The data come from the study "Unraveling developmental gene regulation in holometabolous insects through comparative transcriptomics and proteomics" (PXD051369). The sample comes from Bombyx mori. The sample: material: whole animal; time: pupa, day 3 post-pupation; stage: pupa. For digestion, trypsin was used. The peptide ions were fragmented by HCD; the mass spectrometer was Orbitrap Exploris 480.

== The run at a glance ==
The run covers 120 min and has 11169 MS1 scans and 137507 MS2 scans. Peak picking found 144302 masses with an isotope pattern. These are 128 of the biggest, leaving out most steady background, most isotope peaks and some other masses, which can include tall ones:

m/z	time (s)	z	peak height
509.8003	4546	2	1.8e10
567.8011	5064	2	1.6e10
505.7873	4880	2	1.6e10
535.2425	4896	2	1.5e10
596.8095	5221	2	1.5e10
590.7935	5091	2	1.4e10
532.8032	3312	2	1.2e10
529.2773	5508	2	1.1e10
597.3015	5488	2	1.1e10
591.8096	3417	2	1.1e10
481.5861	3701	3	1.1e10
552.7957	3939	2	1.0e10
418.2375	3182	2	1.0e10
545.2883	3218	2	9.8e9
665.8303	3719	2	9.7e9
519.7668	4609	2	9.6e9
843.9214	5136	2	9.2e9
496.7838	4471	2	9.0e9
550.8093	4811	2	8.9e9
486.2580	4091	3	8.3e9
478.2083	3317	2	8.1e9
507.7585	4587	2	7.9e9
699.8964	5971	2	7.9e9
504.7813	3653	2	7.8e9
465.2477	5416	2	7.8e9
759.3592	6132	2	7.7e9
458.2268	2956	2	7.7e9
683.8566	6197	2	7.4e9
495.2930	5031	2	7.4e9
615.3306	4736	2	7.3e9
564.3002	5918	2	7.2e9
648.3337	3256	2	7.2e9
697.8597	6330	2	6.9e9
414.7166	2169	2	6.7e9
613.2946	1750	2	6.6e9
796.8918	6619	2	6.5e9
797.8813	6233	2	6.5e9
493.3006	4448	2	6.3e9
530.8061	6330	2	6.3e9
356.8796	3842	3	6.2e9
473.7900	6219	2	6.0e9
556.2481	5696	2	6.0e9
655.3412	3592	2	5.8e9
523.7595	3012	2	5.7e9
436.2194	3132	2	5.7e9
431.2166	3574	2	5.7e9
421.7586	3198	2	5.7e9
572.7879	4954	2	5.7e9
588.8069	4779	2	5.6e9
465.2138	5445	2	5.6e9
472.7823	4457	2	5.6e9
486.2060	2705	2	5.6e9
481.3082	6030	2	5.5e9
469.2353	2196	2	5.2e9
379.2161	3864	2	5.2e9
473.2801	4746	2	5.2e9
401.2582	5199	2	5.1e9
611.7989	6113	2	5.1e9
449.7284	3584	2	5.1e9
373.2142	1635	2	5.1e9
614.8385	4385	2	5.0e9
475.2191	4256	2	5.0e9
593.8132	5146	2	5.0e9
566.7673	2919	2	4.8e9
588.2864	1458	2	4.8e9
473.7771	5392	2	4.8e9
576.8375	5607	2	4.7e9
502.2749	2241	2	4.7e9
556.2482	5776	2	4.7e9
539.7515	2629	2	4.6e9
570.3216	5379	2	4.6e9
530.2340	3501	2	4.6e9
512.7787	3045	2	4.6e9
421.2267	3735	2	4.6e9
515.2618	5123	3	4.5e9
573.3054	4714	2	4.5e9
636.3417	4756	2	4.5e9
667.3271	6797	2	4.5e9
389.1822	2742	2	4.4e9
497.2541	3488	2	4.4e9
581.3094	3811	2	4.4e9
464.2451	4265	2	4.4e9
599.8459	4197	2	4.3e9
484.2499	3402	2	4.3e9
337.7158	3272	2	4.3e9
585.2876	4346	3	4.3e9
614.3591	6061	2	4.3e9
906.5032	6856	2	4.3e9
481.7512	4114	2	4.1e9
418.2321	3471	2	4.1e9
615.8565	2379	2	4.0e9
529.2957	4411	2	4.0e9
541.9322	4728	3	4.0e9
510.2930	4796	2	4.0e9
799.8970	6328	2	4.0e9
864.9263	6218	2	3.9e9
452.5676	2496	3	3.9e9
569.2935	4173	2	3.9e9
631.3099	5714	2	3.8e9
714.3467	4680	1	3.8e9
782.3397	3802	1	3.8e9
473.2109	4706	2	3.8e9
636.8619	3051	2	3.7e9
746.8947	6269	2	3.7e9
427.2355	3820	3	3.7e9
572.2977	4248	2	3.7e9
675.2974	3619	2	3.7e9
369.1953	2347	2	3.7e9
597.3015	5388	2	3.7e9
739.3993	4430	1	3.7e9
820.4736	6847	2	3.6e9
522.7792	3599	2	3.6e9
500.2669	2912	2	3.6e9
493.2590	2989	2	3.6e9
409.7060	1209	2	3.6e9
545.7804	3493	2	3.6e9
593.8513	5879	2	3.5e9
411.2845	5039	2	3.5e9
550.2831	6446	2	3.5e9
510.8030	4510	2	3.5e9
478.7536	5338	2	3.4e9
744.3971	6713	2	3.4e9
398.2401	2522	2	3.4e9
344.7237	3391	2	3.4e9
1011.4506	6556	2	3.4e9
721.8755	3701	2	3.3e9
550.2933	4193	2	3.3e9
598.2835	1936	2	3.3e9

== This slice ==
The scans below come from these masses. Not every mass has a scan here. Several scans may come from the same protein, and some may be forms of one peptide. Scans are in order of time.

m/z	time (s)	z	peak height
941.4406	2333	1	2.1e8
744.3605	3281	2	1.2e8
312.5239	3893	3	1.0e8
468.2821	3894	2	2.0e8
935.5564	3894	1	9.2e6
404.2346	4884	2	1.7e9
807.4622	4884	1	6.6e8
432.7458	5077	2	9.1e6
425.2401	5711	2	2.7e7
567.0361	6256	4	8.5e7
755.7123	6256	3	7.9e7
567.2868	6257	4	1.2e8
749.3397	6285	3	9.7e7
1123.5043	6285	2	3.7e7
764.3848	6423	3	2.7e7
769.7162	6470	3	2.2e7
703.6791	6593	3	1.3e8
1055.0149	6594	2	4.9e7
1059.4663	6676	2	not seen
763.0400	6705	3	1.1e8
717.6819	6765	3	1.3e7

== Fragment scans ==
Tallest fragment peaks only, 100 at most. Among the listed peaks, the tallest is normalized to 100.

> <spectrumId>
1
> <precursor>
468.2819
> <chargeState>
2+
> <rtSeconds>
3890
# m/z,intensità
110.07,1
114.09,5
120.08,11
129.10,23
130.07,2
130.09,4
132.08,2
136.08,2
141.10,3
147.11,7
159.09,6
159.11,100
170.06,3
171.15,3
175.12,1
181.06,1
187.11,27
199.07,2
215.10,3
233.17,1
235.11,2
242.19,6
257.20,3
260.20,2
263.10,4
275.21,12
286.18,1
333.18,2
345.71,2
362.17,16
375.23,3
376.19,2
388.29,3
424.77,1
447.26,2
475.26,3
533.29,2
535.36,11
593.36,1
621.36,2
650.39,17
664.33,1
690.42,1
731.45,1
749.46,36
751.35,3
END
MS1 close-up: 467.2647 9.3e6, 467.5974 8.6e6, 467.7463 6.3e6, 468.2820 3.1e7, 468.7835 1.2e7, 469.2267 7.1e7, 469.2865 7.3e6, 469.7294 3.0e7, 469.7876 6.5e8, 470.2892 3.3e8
Assigned peaks: a2+ = 159.11, y6+ = 749.46, b2+ = 187.11, y1-H2O+ = 129.10, y5+ = 650.39, int VDF = 362.17, y2+ = 275.21, F immonium = 120.08, y4+ = 535.36, y1+ = 147.11, int LK = 242.19, y1-NH3+ = 130.09, int DF = 263.10, int VDFL = 475.26, y3+ = 388.29, int VD = 215.10, y6++ = 375.23, y2-H2O+ = 257.20, int DFL = 376.19, int DF-CO = 235.11, y6-H2O+ = 731.45, y7++ = 424.77, b3+ = 286.18
Suggested sequence: SVVDFLKK, very strong, 99%
Protein: chitinase (693039, Q9GQC4)

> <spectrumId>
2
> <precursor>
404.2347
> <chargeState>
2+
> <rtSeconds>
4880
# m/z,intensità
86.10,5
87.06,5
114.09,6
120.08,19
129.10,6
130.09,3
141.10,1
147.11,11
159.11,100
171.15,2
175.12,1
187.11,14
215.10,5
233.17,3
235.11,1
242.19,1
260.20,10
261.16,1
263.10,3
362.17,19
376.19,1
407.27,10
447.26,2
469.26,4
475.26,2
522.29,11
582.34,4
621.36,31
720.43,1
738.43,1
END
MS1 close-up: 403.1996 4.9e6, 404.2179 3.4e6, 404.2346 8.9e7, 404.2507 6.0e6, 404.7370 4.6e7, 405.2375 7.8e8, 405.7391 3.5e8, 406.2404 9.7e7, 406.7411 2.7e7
Relative to scan 1, the neutral mass is about 128.09 Da lighter. Recurring here: that scan's b2+ and y1+. Shifted by that mass: scan 1's y3+ to 260.20 (y2+ here), y4+ to 407.27 (y3+ here), y5+ to 522.29 (y4+ here), y6+ to 621.36 (y5+ here).
Assigned peaks: a2+ = 159.11, y5+ = 621.36, int VDF = 362.17, F immonium = 120.08, b2+ = 187.11, y1+ = 147.11, y4+ = 522.29, y3+ = 407.27, y2+ = 260.20, y1-H2O+ = 129.10, L/I immonium = 86.10, int VD = 215.10, int DF = 263.10, y1-NH3+ = 130.09, int FL-CO = 233.17, int VDFL = 475.26, int DF-CO = 235.11, int FL = 261.16, int DFL = 376.19, y2-H2O+ = 242.19, y6+ = 720.43
Suggested sequence: SVVDFLK, very strong, 99%
Protein: chitinase (693039, Q9GQC4)

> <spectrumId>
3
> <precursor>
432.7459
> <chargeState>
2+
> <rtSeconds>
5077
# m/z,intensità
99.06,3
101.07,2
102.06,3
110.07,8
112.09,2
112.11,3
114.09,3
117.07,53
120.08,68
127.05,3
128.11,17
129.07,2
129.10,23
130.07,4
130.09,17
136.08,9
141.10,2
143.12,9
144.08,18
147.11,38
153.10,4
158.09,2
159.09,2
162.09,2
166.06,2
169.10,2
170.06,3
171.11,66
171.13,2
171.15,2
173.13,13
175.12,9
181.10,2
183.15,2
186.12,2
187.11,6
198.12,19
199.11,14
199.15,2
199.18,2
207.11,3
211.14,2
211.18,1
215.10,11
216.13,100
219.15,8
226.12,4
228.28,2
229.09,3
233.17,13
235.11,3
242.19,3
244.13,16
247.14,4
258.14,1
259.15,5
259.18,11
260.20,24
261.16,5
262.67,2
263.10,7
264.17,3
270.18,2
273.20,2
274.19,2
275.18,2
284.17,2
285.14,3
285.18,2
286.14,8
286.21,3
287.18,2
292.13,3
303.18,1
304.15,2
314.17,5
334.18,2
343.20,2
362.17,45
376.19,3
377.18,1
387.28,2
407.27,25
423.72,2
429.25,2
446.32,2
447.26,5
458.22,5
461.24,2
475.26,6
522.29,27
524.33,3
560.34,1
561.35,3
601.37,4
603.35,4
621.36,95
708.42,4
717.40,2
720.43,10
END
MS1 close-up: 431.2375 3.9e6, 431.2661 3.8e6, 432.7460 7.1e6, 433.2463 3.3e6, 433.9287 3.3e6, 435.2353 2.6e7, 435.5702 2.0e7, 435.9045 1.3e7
Against scan 2, this peptide measures about 57.02 Da heavier. Recurring here: that scan's y1+, y2+, y3+, y4+, y5+ and y6+. Moved by the same mass: scan 2's b2+ to 244.13.
Assigned peaks: a2+ = 216.13, y5+ = 621.36, F immonium = 120.08, a1+ = 117.07, int VDF = 362.17, y1+ = 147.11, y4+ = 522.29, y3+ = 407.27, y2+ = 260.20, y1-H2O+ = 129.10, y1-NH3+ = 130.09, b2+ = 244.13, int FL-CO = 233.17, int VD = 215.10, y6+ = 720.43, int DF = 263.10, int VDFL = 475.26, int VD-CO = 187.11, b4+ = 458.22, int VVD = 314.17, int FL = 261.16, b2-H2O+ = 226.12, y5-H2O+ = 603.35, int DF-CO = 235.11, y2-H2O+ = 242.19, int DFL = 376.19, int VVDF = 461.24, int VV-CO = 171.15, b3+ = 343.20, int VV = 199.15
Suggested sequence: [+57.0215]-SVVDFLK, strong, 85%; something unlisted, very weak, 15%
Protein: chitinase (693039, Q9GQC4)

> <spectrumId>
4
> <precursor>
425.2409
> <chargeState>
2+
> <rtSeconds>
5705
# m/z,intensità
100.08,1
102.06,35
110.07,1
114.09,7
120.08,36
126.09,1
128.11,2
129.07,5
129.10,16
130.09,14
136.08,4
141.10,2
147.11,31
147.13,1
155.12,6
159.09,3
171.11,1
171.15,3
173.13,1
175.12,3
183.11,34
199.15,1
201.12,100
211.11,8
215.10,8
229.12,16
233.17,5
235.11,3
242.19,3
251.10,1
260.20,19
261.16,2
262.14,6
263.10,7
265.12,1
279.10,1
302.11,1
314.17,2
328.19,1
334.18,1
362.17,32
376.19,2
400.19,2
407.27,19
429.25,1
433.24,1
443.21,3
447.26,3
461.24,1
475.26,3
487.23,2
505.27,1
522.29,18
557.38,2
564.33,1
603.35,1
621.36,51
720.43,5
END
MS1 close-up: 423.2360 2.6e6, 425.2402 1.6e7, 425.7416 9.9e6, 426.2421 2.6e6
Relative to scan 3, this peptide measures about 15.01 Da lighter. Shared peaks include that scan's y1+, y2+, y3+, y4+, y5+ and y6+. Moved by the same mass: scan 3's b2+ to 229.12, b3+ to 328.19, b4+ to 443.21.
Assigned peaks: a2+ = 201.12, y5+ = 621.36, F immonium = 120.08, a1+ = 102.06, int VDF = 362.17, y1+ = 147.11, y2+ = 260.20, y3+ = 407.27, y4+ = 522.29, b2+ = 229.12, y1-H2O+ = 129.10, y1-NH3+ = 130.09, b2-H2O+ = 211.11, int VD = 215.10, int DF = 263.10, int FL-CO = 233.17, y6+ = 720.43, b4+ = 443.21, int VV-CO = 171.15, y2-H2O+ = 242.19, int VDFL = 475.26, int DF-CO = 235.11, int FL = 261.16, int VVD = 314.17, int DFL = 376.19, y4-NH3+ = 505.27, y5-H2O+ = 603.35, int VVDF = 461.24, int VV = 199.15, b3+ = 328.19
Suggested sequence: [+42.0106]-SVVDFLK, strong, 85%; something unlisted, very weak, 15%
Protein: chitinase (693039, Q9GQC4)

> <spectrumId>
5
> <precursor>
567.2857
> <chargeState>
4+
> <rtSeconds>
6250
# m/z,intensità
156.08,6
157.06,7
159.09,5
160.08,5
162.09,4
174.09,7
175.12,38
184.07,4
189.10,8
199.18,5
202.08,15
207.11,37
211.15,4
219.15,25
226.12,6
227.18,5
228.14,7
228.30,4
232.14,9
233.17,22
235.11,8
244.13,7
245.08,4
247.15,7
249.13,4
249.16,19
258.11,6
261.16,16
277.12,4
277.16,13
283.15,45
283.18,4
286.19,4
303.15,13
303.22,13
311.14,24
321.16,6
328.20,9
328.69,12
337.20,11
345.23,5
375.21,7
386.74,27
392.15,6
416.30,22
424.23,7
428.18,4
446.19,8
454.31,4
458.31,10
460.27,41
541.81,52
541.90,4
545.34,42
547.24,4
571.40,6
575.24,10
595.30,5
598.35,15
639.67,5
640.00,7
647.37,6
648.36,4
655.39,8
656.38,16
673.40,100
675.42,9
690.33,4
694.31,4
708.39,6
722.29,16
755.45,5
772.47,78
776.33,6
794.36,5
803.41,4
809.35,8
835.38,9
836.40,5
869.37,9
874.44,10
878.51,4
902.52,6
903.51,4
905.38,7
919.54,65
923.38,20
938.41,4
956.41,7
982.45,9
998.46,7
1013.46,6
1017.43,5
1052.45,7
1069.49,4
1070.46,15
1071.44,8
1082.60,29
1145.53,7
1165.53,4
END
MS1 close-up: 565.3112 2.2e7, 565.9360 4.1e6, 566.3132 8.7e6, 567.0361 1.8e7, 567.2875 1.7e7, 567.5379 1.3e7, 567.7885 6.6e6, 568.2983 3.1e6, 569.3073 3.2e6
Assigned peaks: y5+ = 673.40, y6+ = 772.47, y7+ = 919.54, y8++ = 541.81, int YF-CO = 283.15, y4+ = 545.34, y7++ = 460.27, y1+ = 175.12, int SF-CO = 207.11, y8+ = 1082.60, y6++ = 386.74, int FV-CO = 219.15, int YF = 311.14, int FL-CO = 233.17, y3+ = 416.30, b9+ = 923.38, int LY-CO = 249.16, y5-NH3+ = 656.38, int FL = 261.16, y9++ = 598.35, b3+ = 202.08, y2+ = 303.22, int LY = 277.16, y5-NH3++ = 328.69, y5++ = 337.20, y5-H2O++ = 328.20, y5-H2O+ = 655.39, int SDKD = 446.19, int SF = 235.11, int VQ = 228.14, y15+++ isotope = 640.00, int FV = 247.15, int FLY = 424.23, int FVQ = 375.21, int DK = 244.13, a3+ = 174.09, int QE = 258.11, b8-H2O+ = 776.33, int DEF = 392.15, y6-NH3+ = 755.45, y15+++ = 639.67, int DE = 245.08, b3-H2O+ = 184.07, int EF = 277.12, y2-NH3+ = 286.19
Suggested sequence: GGSFSDKDEFLYFVQELKR as its M+1 isotope, very strong, 99%
Protein: chitinase (693039, Q9GQC4)

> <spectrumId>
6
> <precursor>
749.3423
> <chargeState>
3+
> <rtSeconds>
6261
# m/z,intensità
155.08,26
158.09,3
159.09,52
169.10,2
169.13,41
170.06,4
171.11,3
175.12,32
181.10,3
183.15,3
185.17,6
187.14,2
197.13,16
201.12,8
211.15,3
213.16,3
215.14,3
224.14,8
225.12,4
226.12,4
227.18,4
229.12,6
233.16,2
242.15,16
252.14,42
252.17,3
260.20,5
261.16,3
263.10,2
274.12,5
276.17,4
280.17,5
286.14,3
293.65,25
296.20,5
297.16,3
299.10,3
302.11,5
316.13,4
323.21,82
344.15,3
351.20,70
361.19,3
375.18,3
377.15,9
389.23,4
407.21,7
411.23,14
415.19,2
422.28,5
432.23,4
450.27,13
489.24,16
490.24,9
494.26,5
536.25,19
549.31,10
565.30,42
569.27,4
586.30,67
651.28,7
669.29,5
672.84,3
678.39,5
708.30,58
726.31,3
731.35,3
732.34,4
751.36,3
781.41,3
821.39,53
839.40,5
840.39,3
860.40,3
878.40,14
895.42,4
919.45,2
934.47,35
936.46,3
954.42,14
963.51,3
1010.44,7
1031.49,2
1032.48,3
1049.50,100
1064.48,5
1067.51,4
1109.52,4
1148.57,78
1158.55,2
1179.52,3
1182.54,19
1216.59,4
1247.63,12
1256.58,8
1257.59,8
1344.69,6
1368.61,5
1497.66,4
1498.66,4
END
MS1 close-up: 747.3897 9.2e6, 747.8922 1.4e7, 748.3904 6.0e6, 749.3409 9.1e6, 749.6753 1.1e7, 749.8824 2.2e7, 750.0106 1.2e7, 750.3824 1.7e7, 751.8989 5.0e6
Assigned peaks: b9-H2O+ = 1049.50, y6+ = 586.30, b6-H2O+ = 708.30, b7-H2O+ = 821.39, W immonium = 159.09, y1+ = 175.12, int PG = 155.08, y6++ = 293.65, b4-H2O+ = 536.25, b10+ = 1182.54, y5+ = 489.24, y8+ = 878.40, b8+ = 954.42, int LD-CO = 201.12, b5-H2O+ = 651.28, int LD = 229.12, b5+ = 669.29, y9+ = 1064.48, int DW = 302.11, b11+ = 1368.61, b7+ = 839.40, int DW-CO = 274.12, int PGA = 226.12, b12+ isotope = 1498.66, int WE = 316.13, b9+ = 1067.51, y4+ = 432.23, y6-NH3+ = 569.27, b12+ = 1497.66, y3++ = 181.10, y1-NH3+ = 158.09, y7-H2O+ = 731.35, y7++ = 375.18, int DGL = 286.14, b6+ = 726.31, int PGAA = 297.16, y10+ = 1179.52, y8-H2O+ = 860.40, y3+ = 361.19, int GL = 171.11, int DF = 263.10, y4-NH3+ = 415.19
Suggested sequence: KYDFDGLDLDWEYPGAADR, very strong, 99%
Protein: chitinase (693039, Q9GQC4)

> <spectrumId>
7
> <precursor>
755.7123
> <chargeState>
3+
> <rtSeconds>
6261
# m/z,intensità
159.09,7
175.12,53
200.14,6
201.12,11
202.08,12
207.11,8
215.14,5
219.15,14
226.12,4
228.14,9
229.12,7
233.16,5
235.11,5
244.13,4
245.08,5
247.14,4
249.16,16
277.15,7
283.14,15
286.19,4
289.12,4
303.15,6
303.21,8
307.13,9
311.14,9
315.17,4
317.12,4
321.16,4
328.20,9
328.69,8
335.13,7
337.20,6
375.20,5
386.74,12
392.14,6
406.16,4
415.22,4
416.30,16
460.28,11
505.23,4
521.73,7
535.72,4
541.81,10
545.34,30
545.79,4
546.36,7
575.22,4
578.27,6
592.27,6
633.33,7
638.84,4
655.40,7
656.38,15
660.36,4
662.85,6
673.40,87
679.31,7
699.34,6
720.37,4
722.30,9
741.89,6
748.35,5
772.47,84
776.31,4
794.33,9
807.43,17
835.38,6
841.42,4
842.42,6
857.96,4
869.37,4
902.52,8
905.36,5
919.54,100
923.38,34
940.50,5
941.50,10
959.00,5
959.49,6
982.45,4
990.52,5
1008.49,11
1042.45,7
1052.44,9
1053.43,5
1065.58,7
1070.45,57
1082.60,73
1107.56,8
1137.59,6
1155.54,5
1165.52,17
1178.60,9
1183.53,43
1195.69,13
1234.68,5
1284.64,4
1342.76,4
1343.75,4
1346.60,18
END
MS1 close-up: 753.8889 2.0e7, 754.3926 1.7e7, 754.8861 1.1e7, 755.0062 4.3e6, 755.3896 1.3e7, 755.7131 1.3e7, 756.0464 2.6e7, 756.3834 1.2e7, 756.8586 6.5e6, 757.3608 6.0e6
Assigned peaks: y7+ = 919.54, y5+ = 673.40, y6+ = 772.47, y8+ = 1082.60, b10+ = 1070.45, y1+ = 175.12, b11+ = 1183.53, b9+ = 923.38, y4+ = 545.34, b12+ = 1346.60, b11-H2O+ = 1165.52, y3+ = 416.30, int LY-CO = 249.16, y5-NH3+ = 656.38, int YF-CO = 283.14, int FV-CO = 219.15, y9+ = 1195.69, b3+ = 202.08, y6++ = 386.74, y7++ = 460.28, y8++ = 541.81, b8+ = 794.33, y5-H2O++ = 328.20, int YF = 311.14, int VQ = 228.14, b10-H2O+ = 1052.44, y5-NH3++ = 328.69, int SF-CO = 207.11, y2+ = 303.21, y7-NH3+ = 902.52, a10+ = 1042.45, y5-H2O+ = 655.40, int LY = 277.15, y8-NH3+ = 1065.58, b7+ = 679.31, y5++ = 337.20, y3-NH3++ = 200.14, int DEF = 392.14, b11++ = 592.27, int DE = 245.08, a11+ = 1155.54, b10-NH3+ = 1053.43, int SF = 235.11, y15++ = 959.00, int FVQ = 375.20, b9-H2O+ = 905.36, int FV = 247.14, b8-H2O+ = 776.31, y10+ = 1342.76, int DK = 244.13, b10++ = 535.72, y2-NH3+ = 286.19, int DEFL = 505.23, y13++ = 857.96
Suggested sequence: GGSFSDKDEFLYFVQELKR, very strong, 99%
Protein: chitinase (693039, Q9GQC4)

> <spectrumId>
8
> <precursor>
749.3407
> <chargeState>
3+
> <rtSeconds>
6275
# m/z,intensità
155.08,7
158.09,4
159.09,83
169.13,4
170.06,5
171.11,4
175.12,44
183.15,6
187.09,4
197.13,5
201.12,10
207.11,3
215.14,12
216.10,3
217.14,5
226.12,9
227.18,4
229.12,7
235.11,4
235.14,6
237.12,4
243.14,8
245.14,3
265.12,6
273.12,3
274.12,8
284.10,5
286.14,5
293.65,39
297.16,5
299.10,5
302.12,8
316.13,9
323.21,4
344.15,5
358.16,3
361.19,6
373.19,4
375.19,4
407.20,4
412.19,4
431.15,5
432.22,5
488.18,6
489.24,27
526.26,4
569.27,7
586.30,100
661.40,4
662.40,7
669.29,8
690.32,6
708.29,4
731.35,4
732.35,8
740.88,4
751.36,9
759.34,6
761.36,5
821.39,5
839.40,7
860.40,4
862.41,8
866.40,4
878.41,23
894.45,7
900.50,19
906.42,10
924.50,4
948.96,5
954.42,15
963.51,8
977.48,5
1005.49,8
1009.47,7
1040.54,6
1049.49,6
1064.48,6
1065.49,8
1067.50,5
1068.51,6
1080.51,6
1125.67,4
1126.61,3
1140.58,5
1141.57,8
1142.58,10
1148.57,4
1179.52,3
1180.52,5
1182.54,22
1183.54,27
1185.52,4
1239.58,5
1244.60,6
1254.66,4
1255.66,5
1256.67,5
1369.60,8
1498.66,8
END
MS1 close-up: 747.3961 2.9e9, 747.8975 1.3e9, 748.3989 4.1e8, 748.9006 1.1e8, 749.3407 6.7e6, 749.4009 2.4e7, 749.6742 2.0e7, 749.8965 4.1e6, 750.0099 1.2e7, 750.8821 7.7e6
Same precursor as scan 6 and at about the same time. Recurring here: that scan's y4+, y5+, y6+, y6++, y7++, y8+, y9+ and y10+.
Assigned peaks: y6+ = 586.30, W immonium = 159.09, y1+ = 175.12, y6++ = 293.65, y5+ = 489.24, b10+ isotope = 1183.54, y8+ = 878.41, b10+ = 1182.54, b8+ = 954.42, int LD-CO = 201.12, int PGA = 226.12, int WE = 316.13, int DW = 302.12, int DW-CO = 274.12, b5+ = 669.29, y9+ isotope = 1065.49, int LD = 229.12, b7+ = 839.40, int PG = 155.08, y6-NH3+ = 569.27, b9+ isotope = 1068.51, y9+ = 1064.48, y3+ = 361.19, b9-H2O+ = 1049.49, y4+ = 432.22, int PGAA = 297.16, b9+ = 1067.50, int DWE = 431.15, b7-H2O+ = 821.39, int DGL = 286.14, int DLD = 344.15, int GL = 171.11, y7-H2O+ = 731.35, int PGAAD = 412.19, y8-H2O+ = 860.40, y7++ = 375.19, y1-NH3+ = 158.09, b3+ = 407.20, y2-NH3+ = 273.12, y10+ = 1179.52
Suggested sequence: KYDFDGLDLDWEYPGAADR, very strong, 99%
Protein: chitinase (693039, Q9GQC4)

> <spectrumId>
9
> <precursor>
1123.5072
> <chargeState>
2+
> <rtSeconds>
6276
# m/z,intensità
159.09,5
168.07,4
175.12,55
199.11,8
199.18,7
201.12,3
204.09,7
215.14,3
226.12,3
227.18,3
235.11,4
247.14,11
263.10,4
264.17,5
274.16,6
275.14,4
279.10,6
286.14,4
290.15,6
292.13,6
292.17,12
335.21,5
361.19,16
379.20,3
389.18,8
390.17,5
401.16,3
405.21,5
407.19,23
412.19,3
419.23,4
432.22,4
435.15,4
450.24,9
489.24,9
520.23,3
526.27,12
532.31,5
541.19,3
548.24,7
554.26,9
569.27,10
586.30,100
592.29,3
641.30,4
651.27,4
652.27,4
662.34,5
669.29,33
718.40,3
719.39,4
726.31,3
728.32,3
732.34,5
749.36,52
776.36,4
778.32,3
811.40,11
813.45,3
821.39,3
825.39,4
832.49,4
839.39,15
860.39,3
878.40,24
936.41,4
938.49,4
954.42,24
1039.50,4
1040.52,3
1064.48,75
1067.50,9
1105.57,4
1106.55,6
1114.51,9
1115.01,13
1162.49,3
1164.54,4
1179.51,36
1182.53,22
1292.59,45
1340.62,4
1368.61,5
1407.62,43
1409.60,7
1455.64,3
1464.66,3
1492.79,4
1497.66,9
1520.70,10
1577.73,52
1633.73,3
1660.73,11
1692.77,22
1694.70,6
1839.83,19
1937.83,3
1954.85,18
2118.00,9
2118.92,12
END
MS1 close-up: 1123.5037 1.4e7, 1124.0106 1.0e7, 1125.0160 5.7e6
The same neutral mass as scan 8, at another charge and at about the same time. Recurring here: scan 8's y1+, y3+, y4+, y5+, y6+, y8+, y9+ and y10+.
Assigned peaks: y6+ = 586.30, y9+ = 1064.48, y1+ = 175.12, y7+ = 749.36, y14+ = 1577.73, y11+ = 1292.59, y12+ = 1407.62, y10+ = 1179.51, b5+ = 669.29, b8+ = 954.42, y8+ = 878.40, b3+ = 407.19, y15+ = 1692.77, b10+ = 1182.53, y16+ = 1839.83, y17+ = 1954.85, y3+ = 361.19, b7+ = 839.39, parent-NH3++ = 1115.01, b2+ = 292.17, a4+ = 526.27, a7+ = 811.40, b13+ = 1660.73, y13+ = 1520.70, y6-NH3+ = 569.27, b12+ = 1497.66, y5+ = 489.24, b4+ = 554.26, b9+ = 1067.50, parent-H2O++ = 1114.51, b3-H2O+ = 389.18, int YD = 279.10, b2-H2O+ = 274.16, y2+ = 290.15, a2+ = 264.17, b11+ = 1368.61, W immonium = 159.09, y7-NH3+ = 732.34, b3-NH3+ = 390.17, y4+ = 432.22, int DFDG = 435.15, a5+ = 641.30, int DF-CO = 235.11, int DF = 263.10, int DGL = 286.14, b5-H2O+ = 651.27, b5-NH3+ = 652.27, b8-H2O+ = 936.41, b2-NH3+ = 275.14, a11+ = 1340.62, b7-H2O+ = 821.39, int YDFD = 541.19, b6+ = 726.31, int PGA = 226.12, y8-H2O+ = 860.39, int PGAAD = 412.19, a3+ = 379.20, y10-NH3+ = 1162.49, y17-NH3+ = 1937.83
Suggested sequence: KYDFDGLDLDWEYPGAADR, very strong, 99%
Protein: chitinase (693039, Q9GQC4)

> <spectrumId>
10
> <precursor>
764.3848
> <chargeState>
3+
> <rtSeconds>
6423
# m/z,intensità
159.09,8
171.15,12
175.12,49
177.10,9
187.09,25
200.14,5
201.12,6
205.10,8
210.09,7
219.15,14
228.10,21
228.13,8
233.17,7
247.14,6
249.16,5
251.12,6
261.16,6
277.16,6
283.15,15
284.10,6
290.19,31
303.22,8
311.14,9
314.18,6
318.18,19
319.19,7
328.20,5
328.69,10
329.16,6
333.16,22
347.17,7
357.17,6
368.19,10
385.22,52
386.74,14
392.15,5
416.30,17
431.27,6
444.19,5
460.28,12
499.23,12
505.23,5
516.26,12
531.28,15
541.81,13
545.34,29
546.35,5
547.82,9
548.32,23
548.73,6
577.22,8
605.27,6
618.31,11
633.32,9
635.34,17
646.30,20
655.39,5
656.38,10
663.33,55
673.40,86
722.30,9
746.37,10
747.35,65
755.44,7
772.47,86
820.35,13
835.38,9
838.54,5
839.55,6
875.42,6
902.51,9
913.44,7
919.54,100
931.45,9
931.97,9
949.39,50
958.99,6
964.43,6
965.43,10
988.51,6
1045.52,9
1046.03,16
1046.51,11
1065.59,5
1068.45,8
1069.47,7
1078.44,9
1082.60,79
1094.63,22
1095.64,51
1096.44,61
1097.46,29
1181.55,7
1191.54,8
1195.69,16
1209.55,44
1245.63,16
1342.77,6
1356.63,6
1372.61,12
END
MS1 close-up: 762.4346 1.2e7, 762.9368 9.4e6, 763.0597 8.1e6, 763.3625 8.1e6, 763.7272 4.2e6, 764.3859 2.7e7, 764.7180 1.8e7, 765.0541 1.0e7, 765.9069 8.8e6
Relative to scan 7, the neutral mass is about 26.02 Da heavier. Recurring here: that scan's y6++, y7+, y7++, y8+, y8++, y9+, y10+ and y15++. Shifted by that mass, divided by the ion's charge: scan 7's b3+ to 228.10, b8+ to 820.35, b9+ to 949.39, b10++ to 548.73, b11+ to 1209.55.
Assigned peaks: y7+ = 919.54, y6+ = 772.47, y5+ = 673.40, y8+ = 1082.60, b9+ = 949.39, y1+ = 175.12, b11+ = 1209.55, y4+ = 545.34, b3+ = 228.10, y3+ = 416.30, y9+ = 1195.69, int YF-CO = 283.15, y6++ = 386.74, int FV-CO = 219.15, y8++ = 541.81, b8+ = 820.35, b12+ = 1372.61, y7++ = 460.28, y5-NH3+ = 656.38, y5-NH3++ = 328.69, int YF = 311.14, y7-NH3+ = 902.51, b11-H2O+ = 1191.54, y2+ = 303.22, int VQ = 228.13, b6+ = 577.22, b3-H2O+ = 210.09, y6-NH3+ = 755.44, a11+ = 1181.55, int FL-CO = 233.17, y10+ = 1342.77, b10++ = 548.73, y15++ = 958.99, int FV = 247.14, b11++ = 605.27, int FL = 261.16, int LY = 277.16, int DEFL = 505.23, y5-H2O+ = 655.39, b5-H2O+ = 444.19, y3-NH3++ = 200.14, int DEF = 392.15, y5-H2O++ = 328.20, int LY-CO = 249.16
Suggested sequence: [+26.0157]-GGSFSDKDEFLYFVQELKR, moderate, 65%; something unlisted, very weak, 35%
Protein: chitinase (693039, Q9GQC4), if the peptide is right

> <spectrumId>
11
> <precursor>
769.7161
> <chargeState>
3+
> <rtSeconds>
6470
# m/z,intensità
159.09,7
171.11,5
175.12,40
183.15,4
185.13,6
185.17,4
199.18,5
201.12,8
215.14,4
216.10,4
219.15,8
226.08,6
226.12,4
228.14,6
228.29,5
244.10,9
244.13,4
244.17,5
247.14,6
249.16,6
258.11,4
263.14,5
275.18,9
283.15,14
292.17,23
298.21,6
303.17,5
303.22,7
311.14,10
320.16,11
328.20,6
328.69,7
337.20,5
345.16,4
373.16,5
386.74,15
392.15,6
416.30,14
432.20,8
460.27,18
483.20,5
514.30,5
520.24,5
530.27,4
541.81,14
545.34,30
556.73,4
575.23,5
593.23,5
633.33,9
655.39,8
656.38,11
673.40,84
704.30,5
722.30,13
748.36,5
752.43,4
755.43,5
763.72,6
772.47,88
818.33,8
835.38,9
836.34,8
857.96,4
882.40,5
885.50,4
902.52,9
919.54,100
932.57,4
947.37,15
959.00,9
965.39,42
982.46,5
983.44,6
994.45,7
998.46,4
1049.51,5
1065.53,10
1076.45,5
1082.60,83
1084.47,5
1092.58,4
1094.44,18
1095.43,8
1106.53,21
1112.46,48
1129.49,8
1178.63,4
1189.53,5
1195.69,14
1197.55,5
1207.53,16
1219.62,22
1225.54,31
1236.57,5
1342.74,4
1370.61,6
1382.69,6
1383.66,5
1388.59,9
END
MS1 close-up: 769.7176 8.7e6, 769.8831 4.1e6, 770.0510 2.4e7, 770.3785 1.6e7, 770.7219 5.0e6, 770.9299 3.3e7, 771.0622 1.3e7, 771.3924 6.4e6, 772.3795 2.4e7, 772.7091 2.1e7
Compared with scan 7, the neutral mass is about 42.01 Da heavier. The peaks in common include scan 7's y6++, y7+, y7++, y8+, y8++, y9+, y13++ and y15++. Moved by the same mass, divided by the ion's charge: scan 7's b3+ to 244.10, b8+ to 836.34, b9+ to 965.39, b10+ to 1112.46, b10++ to 556.73.
Assigned peaks: y7+ = 919.54, y6+ = 772.47, y5+ = 673.40, y8+ = 1082.60, b10+ = 1112.46, b9+ = 965.39, y1+ = 175.12, b11+ = 1225.54, y4+ = 545.34, y7++ = 460.27, b10-H2O+ = 1094.44, b11-H2O+ = 1207.53, y6++ = 386.74, b9-H2O+ = 947.37, y9+ = 1195.69, y3+ = 416.30, int YF-CO = 283.15, y8++ = 541.81, y5-NH3+ = 656.38, int YF = 311.14, y15++ = 959.00, b3+ = 244.10, y7-NH3+ = 902.52, y5-H2O+ = 655.39, int FV-CO = 219.15, b10-NH3+ = 1095.43, b8+ = 836.34, b8-H2O+ = 818.33, b17-NH3++ = 994.45, y2+ = 303.22, y5-NH3++ = 328.69, int DEF = 392.15, int FV = 247.14, parent-H2O+++ = 763.72, b3-H2O+ = 226.08, int VQ = 228.14, y5-H2O++ = 328.20, y5++ = 337.20, b9++ = 483.20, a11+ = 1197.55, int KDEF = 520.24, b10++ = 556.73, y13++ = 857.96, int DK = 244.13, int QE = 258.11, a3+ = 216.10
Suggested sequence: [+42.0106]-GGSFSDKDEFLYFVQELKR, moderate, 75%; something unlisted, very weak, 25%
Protein: chitinase (693039, Q9GQC4), if the peptide is right

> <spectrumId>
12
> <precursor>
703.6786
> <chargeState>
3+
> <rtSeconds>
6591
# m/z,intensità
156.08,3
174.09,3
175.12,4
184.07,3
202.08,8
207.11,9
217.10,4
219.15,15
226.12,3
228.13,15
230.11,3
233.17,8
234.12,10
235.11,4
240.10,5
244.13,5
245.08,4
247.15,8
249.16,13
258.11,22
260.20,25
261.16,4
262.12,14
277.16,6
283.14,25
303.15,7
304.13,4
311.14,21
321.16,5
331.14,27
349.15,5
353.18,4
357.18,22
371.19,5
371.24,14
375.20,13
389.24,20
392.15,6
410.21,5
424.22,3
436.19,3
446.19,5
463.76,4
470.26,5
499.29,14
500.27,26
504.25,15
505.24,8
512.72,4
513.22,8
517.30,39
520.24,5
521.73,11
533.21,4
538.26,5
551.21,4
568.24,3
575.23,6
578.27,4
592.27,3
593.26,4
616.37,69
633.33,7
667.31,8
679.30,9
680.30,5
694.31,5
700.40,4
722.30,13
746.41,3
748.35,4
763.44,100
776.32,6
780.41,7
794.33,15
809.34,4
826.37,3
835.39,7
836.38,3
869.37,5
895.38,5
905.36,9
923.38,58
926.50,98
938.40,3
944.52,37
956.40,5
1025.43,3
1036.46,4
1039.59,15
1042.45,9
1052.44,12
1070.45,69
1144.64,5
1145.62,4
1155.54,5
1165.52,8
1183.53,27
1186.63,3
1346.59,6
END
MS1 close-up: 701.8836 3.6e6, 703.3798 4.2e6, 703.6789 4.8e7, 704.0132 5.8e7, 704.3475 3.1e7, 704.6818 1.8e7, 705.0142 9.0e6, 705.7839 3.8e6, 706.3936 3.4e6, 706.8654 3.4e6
Against scan 7, this peptide measures about 156.10 Da lighter. Recurring here: scan 7's b3+, b7+, b8+, b9+, b10+, b11+, b11++ and b12+. Shifted by that mass: that scan's y3+ to 260.20 (y2+ here), y4+ to 389.24 (y3+ here), y5+ to 517.30 (y4+ here), y6+ to 616.37 (y5+ here), y7+ to 763.44 (y6+ here).
Assigned peaks: y6+ = 763.44, y7+ = 926.50, b10+ = 1070.45, y5+ = 616.37, b9+ = 923.38, y4+ = 517.30, b4-H2O+ = 331.14, b11+ = 1183.53, y4-NH3+ = 500.27, int YF-CO = 283.14, y2+ = 260.20, int VQE = 357.18, int QE = 258.11, int YF = 311.14, y3+ = 389.24, int VQ = 228.13, int FV-CO = 219.15, int FVQE = 504.25, b8+ = 794.33, y8+ = 1039.59, y4-H2O+ = 499.29, int FVQ = 375.20, int LY-CO = 249.16, b10-H2O+ = 1052.44, a10+ = 1042.45, b7+ = 679.30, int SF-CO = 207.11, b9-H2O+ = 905.36, int FL-CO = 233.17, b3+ = 202.08, b11-H2O+ = 1165.52, int FV = 247.15, b8-H2O+ = 776.32, b12+ = 1346.59, int DEF = 392.15, int LY = 277.16, int QE-H2O = 240.10, b4+ = 349.15, a11+ = 1155.54, a9+ = 895.38, int VQEL = 470.26, a4+ = 321.16, int SDKD = 446.19, int YFVQ = 538.26, int DK = 244.13, int YFV = 410.21, int SF = 235.11, b6+ = 551.21, int DE = 245.08, int FL = 261.16, int SF-H2O = 217.10, y7++ = 463.76, b6-H2O+ = 533.21, int FLY = 424.22, b11++ = 592.27, y6-NH3+ = 746.41, b5+ = 436.19, b3-H2O+ = 184.07, int QE-CO = 230.11, a3+ = 174.09
Suggested sequence: GGSFSDKDEFLYFVQELK, very strong, 99%
Protein: chitinase (693039, Q9GQC4)

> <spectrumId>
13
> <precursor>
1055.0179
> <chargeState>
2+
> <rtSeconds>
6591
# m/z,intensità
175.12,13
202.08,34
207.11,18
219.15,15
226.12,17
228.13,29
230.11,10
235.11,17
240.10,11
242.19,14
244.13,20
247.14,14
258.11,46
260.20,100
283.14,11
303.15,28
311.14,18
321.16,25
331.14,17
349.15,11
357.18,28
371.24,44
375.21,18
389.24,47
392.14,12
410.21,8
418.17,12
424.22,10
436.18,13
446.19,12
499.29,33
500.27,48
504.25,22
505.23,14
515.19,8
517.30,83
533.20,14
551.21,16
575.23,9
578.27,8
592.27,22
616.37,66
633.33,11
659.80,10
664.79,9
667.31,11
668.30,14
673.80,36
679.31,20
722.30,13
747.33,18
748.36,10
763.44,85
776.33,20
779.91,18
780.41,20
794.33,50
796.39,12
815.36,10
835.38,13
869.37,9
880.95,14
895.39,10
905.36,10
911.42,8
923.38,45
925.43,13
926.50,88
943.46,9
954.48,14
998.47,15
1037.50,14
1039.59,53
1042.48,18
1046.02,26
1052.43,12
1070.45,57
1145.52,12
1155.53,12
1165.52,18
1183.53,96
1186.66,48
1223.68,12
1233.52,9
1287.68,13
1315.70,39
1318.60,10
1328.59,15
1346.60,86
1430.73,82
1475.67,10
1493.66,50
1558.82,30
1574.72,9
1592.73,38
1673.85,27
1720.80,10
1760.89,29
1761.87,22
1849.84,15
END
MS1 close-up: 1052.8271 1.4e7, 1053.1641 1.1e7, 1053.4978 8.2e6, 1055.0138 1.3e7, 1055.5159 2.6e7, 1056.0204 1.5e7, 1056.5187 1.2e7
The same neutral mass as scan 12, in a different charge state and at about the same time. The peaks in common include that scan's b12+, y2+, y3+, y4+, y5+, y6+, y7+ and y8+.
Assigned peaks: y2+ = 260.20, b11+ = 1183.53, y7+ = 926.50, b12+ = 1346.60, y6+ = 763.44, y4+ = 517.30, y11+ = 1430.73, y5+ = 616.37, b10+ = 1070.45, y8+ = 1039.59, b8+ = 794.33, b13+ = 1493.66, y4-NH3+ = 500.27, y9+ = 1186.66, y3+ = 389.24, int QE = 258.11, b9+ = 923.38, y10+ = 1315.70, b14+ = 1592.73, b12++ = 673.80, b3+ = 202.08, y4-H2O+ = 499.29, y12+ = 1558.82, int VQ = 228.13, y14+ = 1760.89, int VQE = 357.18, y13+ = 1673.85, parent-H2O++ = 1046.02, a4+ = 321.16, b11++ = 592.27, int FVQE = 504.25, b7+ = 679.31, b8-H2O+ = 776.33, int DK = 244.13, y12++ = 779.91, int SF-CO = 207.11, b13++ = 747.33, int FVQ = 375.21, int YF = 311.14, b11-H2O+ = 1165.52, int SF = 235.11, b4-H2O+ = 331.14, b6+ = 551.21, b12-H2O+ = 1328.59, b16+ = 1849.84, int FV-CO = 219.15, y14++ = 880.95, b6-H2O+ = 533.20, y15++ = 954.48, int FV = 247.14, int DEFL = 505.23, y2-H2O+ = 242.19, b16++ = 925.43, b5+ = 436.18, b5-H2O+ = 418.17, b10-H2O+ = 1052.43, int SDKD = 446.19, int DEF = 392.14, a11+ = 1155.53, int QE-H2O = 240.10, int YF-CO = 283.14, b4+ = 349.15, b15+ = 1720.80, a12+ = 1318.60, b13-H2O+ = 1475.67, int FLY = 424.22, int QE-CO = 230.11, a9+ = 895.39, b12-H2O++ = 664.79, b14-H2O+ = 1574.72
Suggested sequence: GGSFSDKDEFLYFVQELK, very strong, 99%
Protein: chitinase (693039, Q9GQC4)

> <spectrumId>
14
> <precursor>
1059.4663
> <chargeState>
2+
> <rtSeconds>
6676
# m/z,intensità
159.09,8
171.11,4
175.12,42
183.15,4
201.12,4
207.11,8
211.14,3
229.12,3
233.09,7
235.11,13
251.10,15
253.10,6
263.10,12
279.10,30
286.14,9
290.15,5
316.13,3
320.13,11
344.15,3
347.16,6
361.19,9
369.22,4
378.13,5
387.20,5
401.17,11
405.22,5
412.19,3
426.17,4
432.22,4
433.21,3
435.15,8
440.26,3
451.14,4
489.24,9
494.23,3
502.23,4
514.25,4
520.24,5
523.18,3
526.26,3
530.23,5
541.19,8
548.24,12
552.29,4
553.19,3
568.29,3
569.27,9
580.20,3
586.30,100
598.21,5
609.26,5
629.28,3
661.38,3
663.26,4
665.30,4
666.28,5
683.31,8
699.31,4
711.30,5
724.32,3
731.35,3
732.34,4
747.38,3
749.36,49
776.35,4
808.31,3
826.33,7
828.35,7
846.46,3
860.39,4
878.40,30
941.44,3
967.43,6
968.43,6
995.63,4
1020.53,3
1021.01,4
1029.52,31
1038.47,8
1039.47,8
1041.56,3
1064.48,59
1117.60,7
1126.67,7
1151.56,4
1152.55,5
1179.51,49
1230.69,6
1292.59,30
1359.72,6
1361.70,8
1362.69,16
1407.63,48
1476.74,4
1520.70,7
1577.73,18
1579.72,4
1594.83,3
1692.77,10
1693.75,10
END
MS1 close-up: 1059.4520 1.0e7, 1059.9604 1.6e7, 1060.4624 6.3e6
Relative to scan 9, this peptide measures about 128.08 Da lighter. The peaks in common include that scan's y8+, y9+, y10+, y11+, y12+, y13+, y14+ and y15+. Shifted by that mass: scan 9's b7+ to 711.30 (b6+ here), b8+ to 826.33 (b7+ here).
Assigned peaks: y6+ = 586.30, y9+ = 1064.48, y10+ = 1179.51, y7+ = 749.36, y12+ = 1407.63, y1+ = 175.12, b2+ = 279.10, y11+ = 1292.59, y8+ = 878.40, y14+ = 1577.73, a2+ = 251.10, int DF-CO = 235.11, int DF = 263.10, int FDG = 320.13, int DGLD = 401.17, y15+ = 1692.77, y3+ = 361.19, y5+ = 489.24, int DGL = 286.14, y6-NH3+ = 569.27, b4+ = 541.19, W immonium = 159.09, int DFDG = 435.15, a6+ = 683.31, y13+ = 1520.70, b7+ = 826.33, int DFD = 378.13, b6+ = 711.30, y2+ = 290.15, int DLDW = 530.23, b5+ = 598.21, y8-H2O+ = 860.39, int GL = 171.11, b3+ = 426.17, y7-NH3+ = 732.34, y4+ = 432.22, int LD-CO = 201.12, int LD = 229.12, int PGAAD = 412.19, b7-H2O+ = 808.31, y7-H2O+ = 731.35, b5-H2O+ = 580.20, y6-H2O+ = 568.29, int DLD = 344.15, int WE = 316.13, b4-H2O+ = 523.18
Suggested sequence: YDFDGLDLDWEYPGAADR, strong, 90%
Protein: chitinase (693039, Q9GQC4)

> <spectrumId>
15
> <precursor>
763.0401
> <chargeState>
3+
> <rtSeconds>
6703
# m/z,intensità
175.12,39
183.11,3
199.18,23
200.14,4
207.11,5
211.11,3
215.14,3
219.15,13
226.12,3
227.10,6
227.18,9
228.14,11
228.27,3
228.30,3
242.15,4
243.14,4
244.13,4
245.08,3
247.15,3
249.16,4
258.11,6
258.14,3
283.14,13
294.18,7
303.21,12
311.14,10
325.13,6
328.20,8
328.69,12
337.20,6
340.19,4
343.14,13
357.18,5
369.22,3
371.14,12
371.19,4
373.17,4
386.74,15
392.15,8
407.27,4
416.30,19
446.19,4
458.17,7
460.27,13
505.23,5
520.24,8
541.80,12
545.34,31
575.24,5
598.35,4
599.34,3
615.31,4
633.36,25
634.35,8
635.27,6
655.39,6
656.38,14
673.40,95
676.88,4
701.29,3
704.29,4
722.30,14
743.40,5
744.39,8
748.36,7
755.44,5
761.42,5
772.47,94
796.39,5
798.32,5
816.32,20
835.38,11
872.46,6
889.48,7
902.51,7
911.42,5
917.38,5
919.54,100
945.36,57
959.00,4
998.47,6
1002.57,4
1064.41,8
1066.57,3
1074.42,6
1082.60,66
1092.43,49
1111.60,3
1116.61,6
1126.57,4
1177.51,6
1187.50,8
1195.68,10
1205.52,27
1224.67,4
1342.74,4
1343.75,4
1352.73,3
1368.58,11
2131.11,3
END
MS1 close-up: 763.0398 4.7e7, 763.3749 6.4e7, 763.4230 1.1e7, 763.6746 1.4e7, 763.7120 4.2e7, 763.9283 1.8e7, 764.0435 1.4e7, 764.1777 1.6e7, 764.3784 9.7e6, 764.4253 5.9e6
Assigned peaks: no assignments
Suggested sequence: unassigned

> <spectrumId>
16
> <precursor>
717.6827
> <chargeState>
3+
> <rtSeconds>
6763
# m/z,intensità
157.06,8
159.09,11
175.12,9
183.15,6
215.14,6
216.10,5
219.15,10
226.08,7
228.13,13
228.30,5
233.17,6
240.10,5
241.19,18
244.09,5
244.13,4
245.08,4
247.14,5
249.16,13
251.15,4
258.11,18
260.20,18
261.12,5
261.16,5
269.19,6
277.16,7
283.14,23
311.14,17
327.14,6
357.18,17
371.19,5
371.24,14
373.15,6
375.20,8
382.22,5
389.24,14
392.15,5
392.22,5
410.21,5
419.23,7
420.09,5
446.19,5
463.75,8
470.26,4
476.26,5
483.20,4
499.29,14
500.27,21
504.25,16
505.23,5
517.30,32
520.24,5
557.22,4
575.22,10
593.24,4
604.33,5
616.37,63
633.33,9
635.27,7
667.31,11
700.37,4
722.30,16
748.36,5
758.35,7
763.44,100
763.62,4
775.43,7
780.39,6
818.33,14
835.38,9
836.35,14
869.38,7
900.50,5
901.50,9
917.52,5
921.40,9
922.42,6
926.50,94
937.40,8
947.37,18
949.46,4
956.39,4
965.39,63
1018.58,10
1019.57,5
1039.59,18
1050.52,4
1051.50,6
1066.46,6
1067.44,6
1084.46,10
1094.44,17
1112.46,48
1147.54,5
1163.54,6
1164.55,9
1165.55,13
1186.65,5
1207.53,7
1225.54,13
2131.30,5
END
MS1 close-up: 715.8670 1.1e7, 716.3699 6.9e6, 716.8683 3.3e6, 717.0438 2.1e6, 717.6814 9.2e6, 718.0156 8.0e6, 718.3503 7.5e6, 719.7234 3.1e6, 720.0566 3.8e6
Against scan 13, this peptide measures about 42.01 Da heavier. Shared peaks include that scan's y2+, y3+, y4+, y5+, y6+, y7+, y8+ and y9+. Moved by the same mass: scan 13's b3+ to 244.09, b8+ to 836.35, b9+ to 965.39, b10+ to 1112.46, b11+ to 1225.54.
Assigned peaks: y6+ = 763.44, y7+ = 926.50, y5+ = 616.37, b9+ = 965.39, b10+ = 1112.46, y4+ = 517.30, int YF-CO = 283.14, y4-NH3+ = 500.27, int QE = 258.11, y2+ = 260.20, b9-H2O+ = 947.37, y8+ = 1039.59, int VQE = 357.18, int YF = 311.14, b10-H2O+ = 1094.44, int FVQE = 504.25, b8+ = 836.35, y3+ = 389.24, b8-H2O+ = 818.33, y4-H2O+ = 499.29, int VQ = 228.13, b11+ = 1225.54, int LY-CO = 249.16, a10+ = 1084.46, int FV-CO = 219.15, int FVQ = 375.20, b2+ = 157.06, a9+ = 937.40, y7++ = 463.75, b11-H2O+ = 1207.53, int LY = 277.16, b3-H2O+ = 226.08, int FL-CO = 233.17, b4-H2O+ = 373.15, y9+ = 1186.65, y6++ = 382.22, int DEF = 392.15, int FV = 247.14, int YFV = 410.21, a3+ = 216.10, int DEFL = 505.23, b3+ = 244.09, int SDKD = 446.19, int KDEF = 520.24, int QE-H2O = 240.10, int FL = 261.16, int VQEL = 470.26, int DE = 245.08, int DK = 244.13, b9++ = 483.20
Suggested sequence: [+42.0106]-GGSFSDKDEFLYFVQELK, moderate, 75%; something unlisted, very weak, 25%
Protein: chitinase (693039, Q9GQC4), if the peptide is right

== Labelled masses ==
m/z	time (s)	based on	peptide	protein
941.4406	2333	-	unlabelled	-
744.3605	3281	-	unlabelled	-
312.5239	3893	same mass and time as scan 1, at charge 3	SVVDFLKK	chitinase (Q9GQC4)
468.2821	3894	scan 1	SVVDFLKK	chitinase (Q9GQC4)
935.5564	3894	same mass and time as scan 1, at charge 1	SVVDFLKK	chitinase (Q9GQC4)
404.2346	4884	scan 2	SVVDFLK	chitinase (Q9GQC4)
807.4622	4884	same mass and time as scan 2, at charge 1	SVVDFLK	chitinase (Q9GQC4)
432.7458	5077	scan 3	[+57.0215]-SVVDFLK	chitinase (Q9GQC4)
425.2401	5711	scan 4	[+42.0106]-SVVDFLK	chitinase (Q9GQC4)
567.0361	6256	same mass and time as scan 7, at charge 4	GGSFSDKDEFLYFVQELKR	chitinase (Q9GQC4)
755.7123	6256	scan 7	GGSFSDKDEFLYFVQELKR	chitinase (Q9GQC4)
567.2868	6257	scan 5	GGSFSDKDEFLYFVQELKR as its M+1 isotope	chitinase (Q9GQC4)
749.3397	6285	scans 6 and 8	KYDFDGLDLDWEYPGAADR	chitinase (Q9GQC4)
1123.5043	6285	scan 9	KYDFDGLDLDWEYPGAADR	chitinase (Q9GQC4)
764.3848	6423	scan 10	[+26.0157]-GGSFSDKDEFLYFVQELKR (uncertain)	chitinase (Q9GQC4), if the peptide is right
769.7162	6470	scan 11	[+42.0106]-GGSFSDKDEFLYFVQELKR (uncertain)	chitinase (Q9GQC4), if the peptide is right
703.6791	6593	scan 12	GGSFSDKDEFLYFVQELK	chitinase (Q9GQC4)
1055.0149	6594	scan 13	GGSFSDKDEFLYFVQELK	chitinase (Q9GQC4)
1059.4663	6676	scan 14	YDFDGLDLDWEYPGAADR	chitinase (Q9GQC4)
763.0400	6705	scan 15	unlabelled	-
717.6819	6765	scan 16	[+42.0106]-GGSFSDKDEFLYFVQELK (uncertain)	chitinase (Q9GQC4), if the peptide is right

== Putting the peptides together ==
- Scans 1, 2, 3, 4, 5, 6, 7, 8, 9, 12, 13 and 14: 6 peptides of chitinase (693039, Q9GQC4). These scans cover residues 130-174 of its 544 residues. Scans 10, 11 and 16 may belong here too.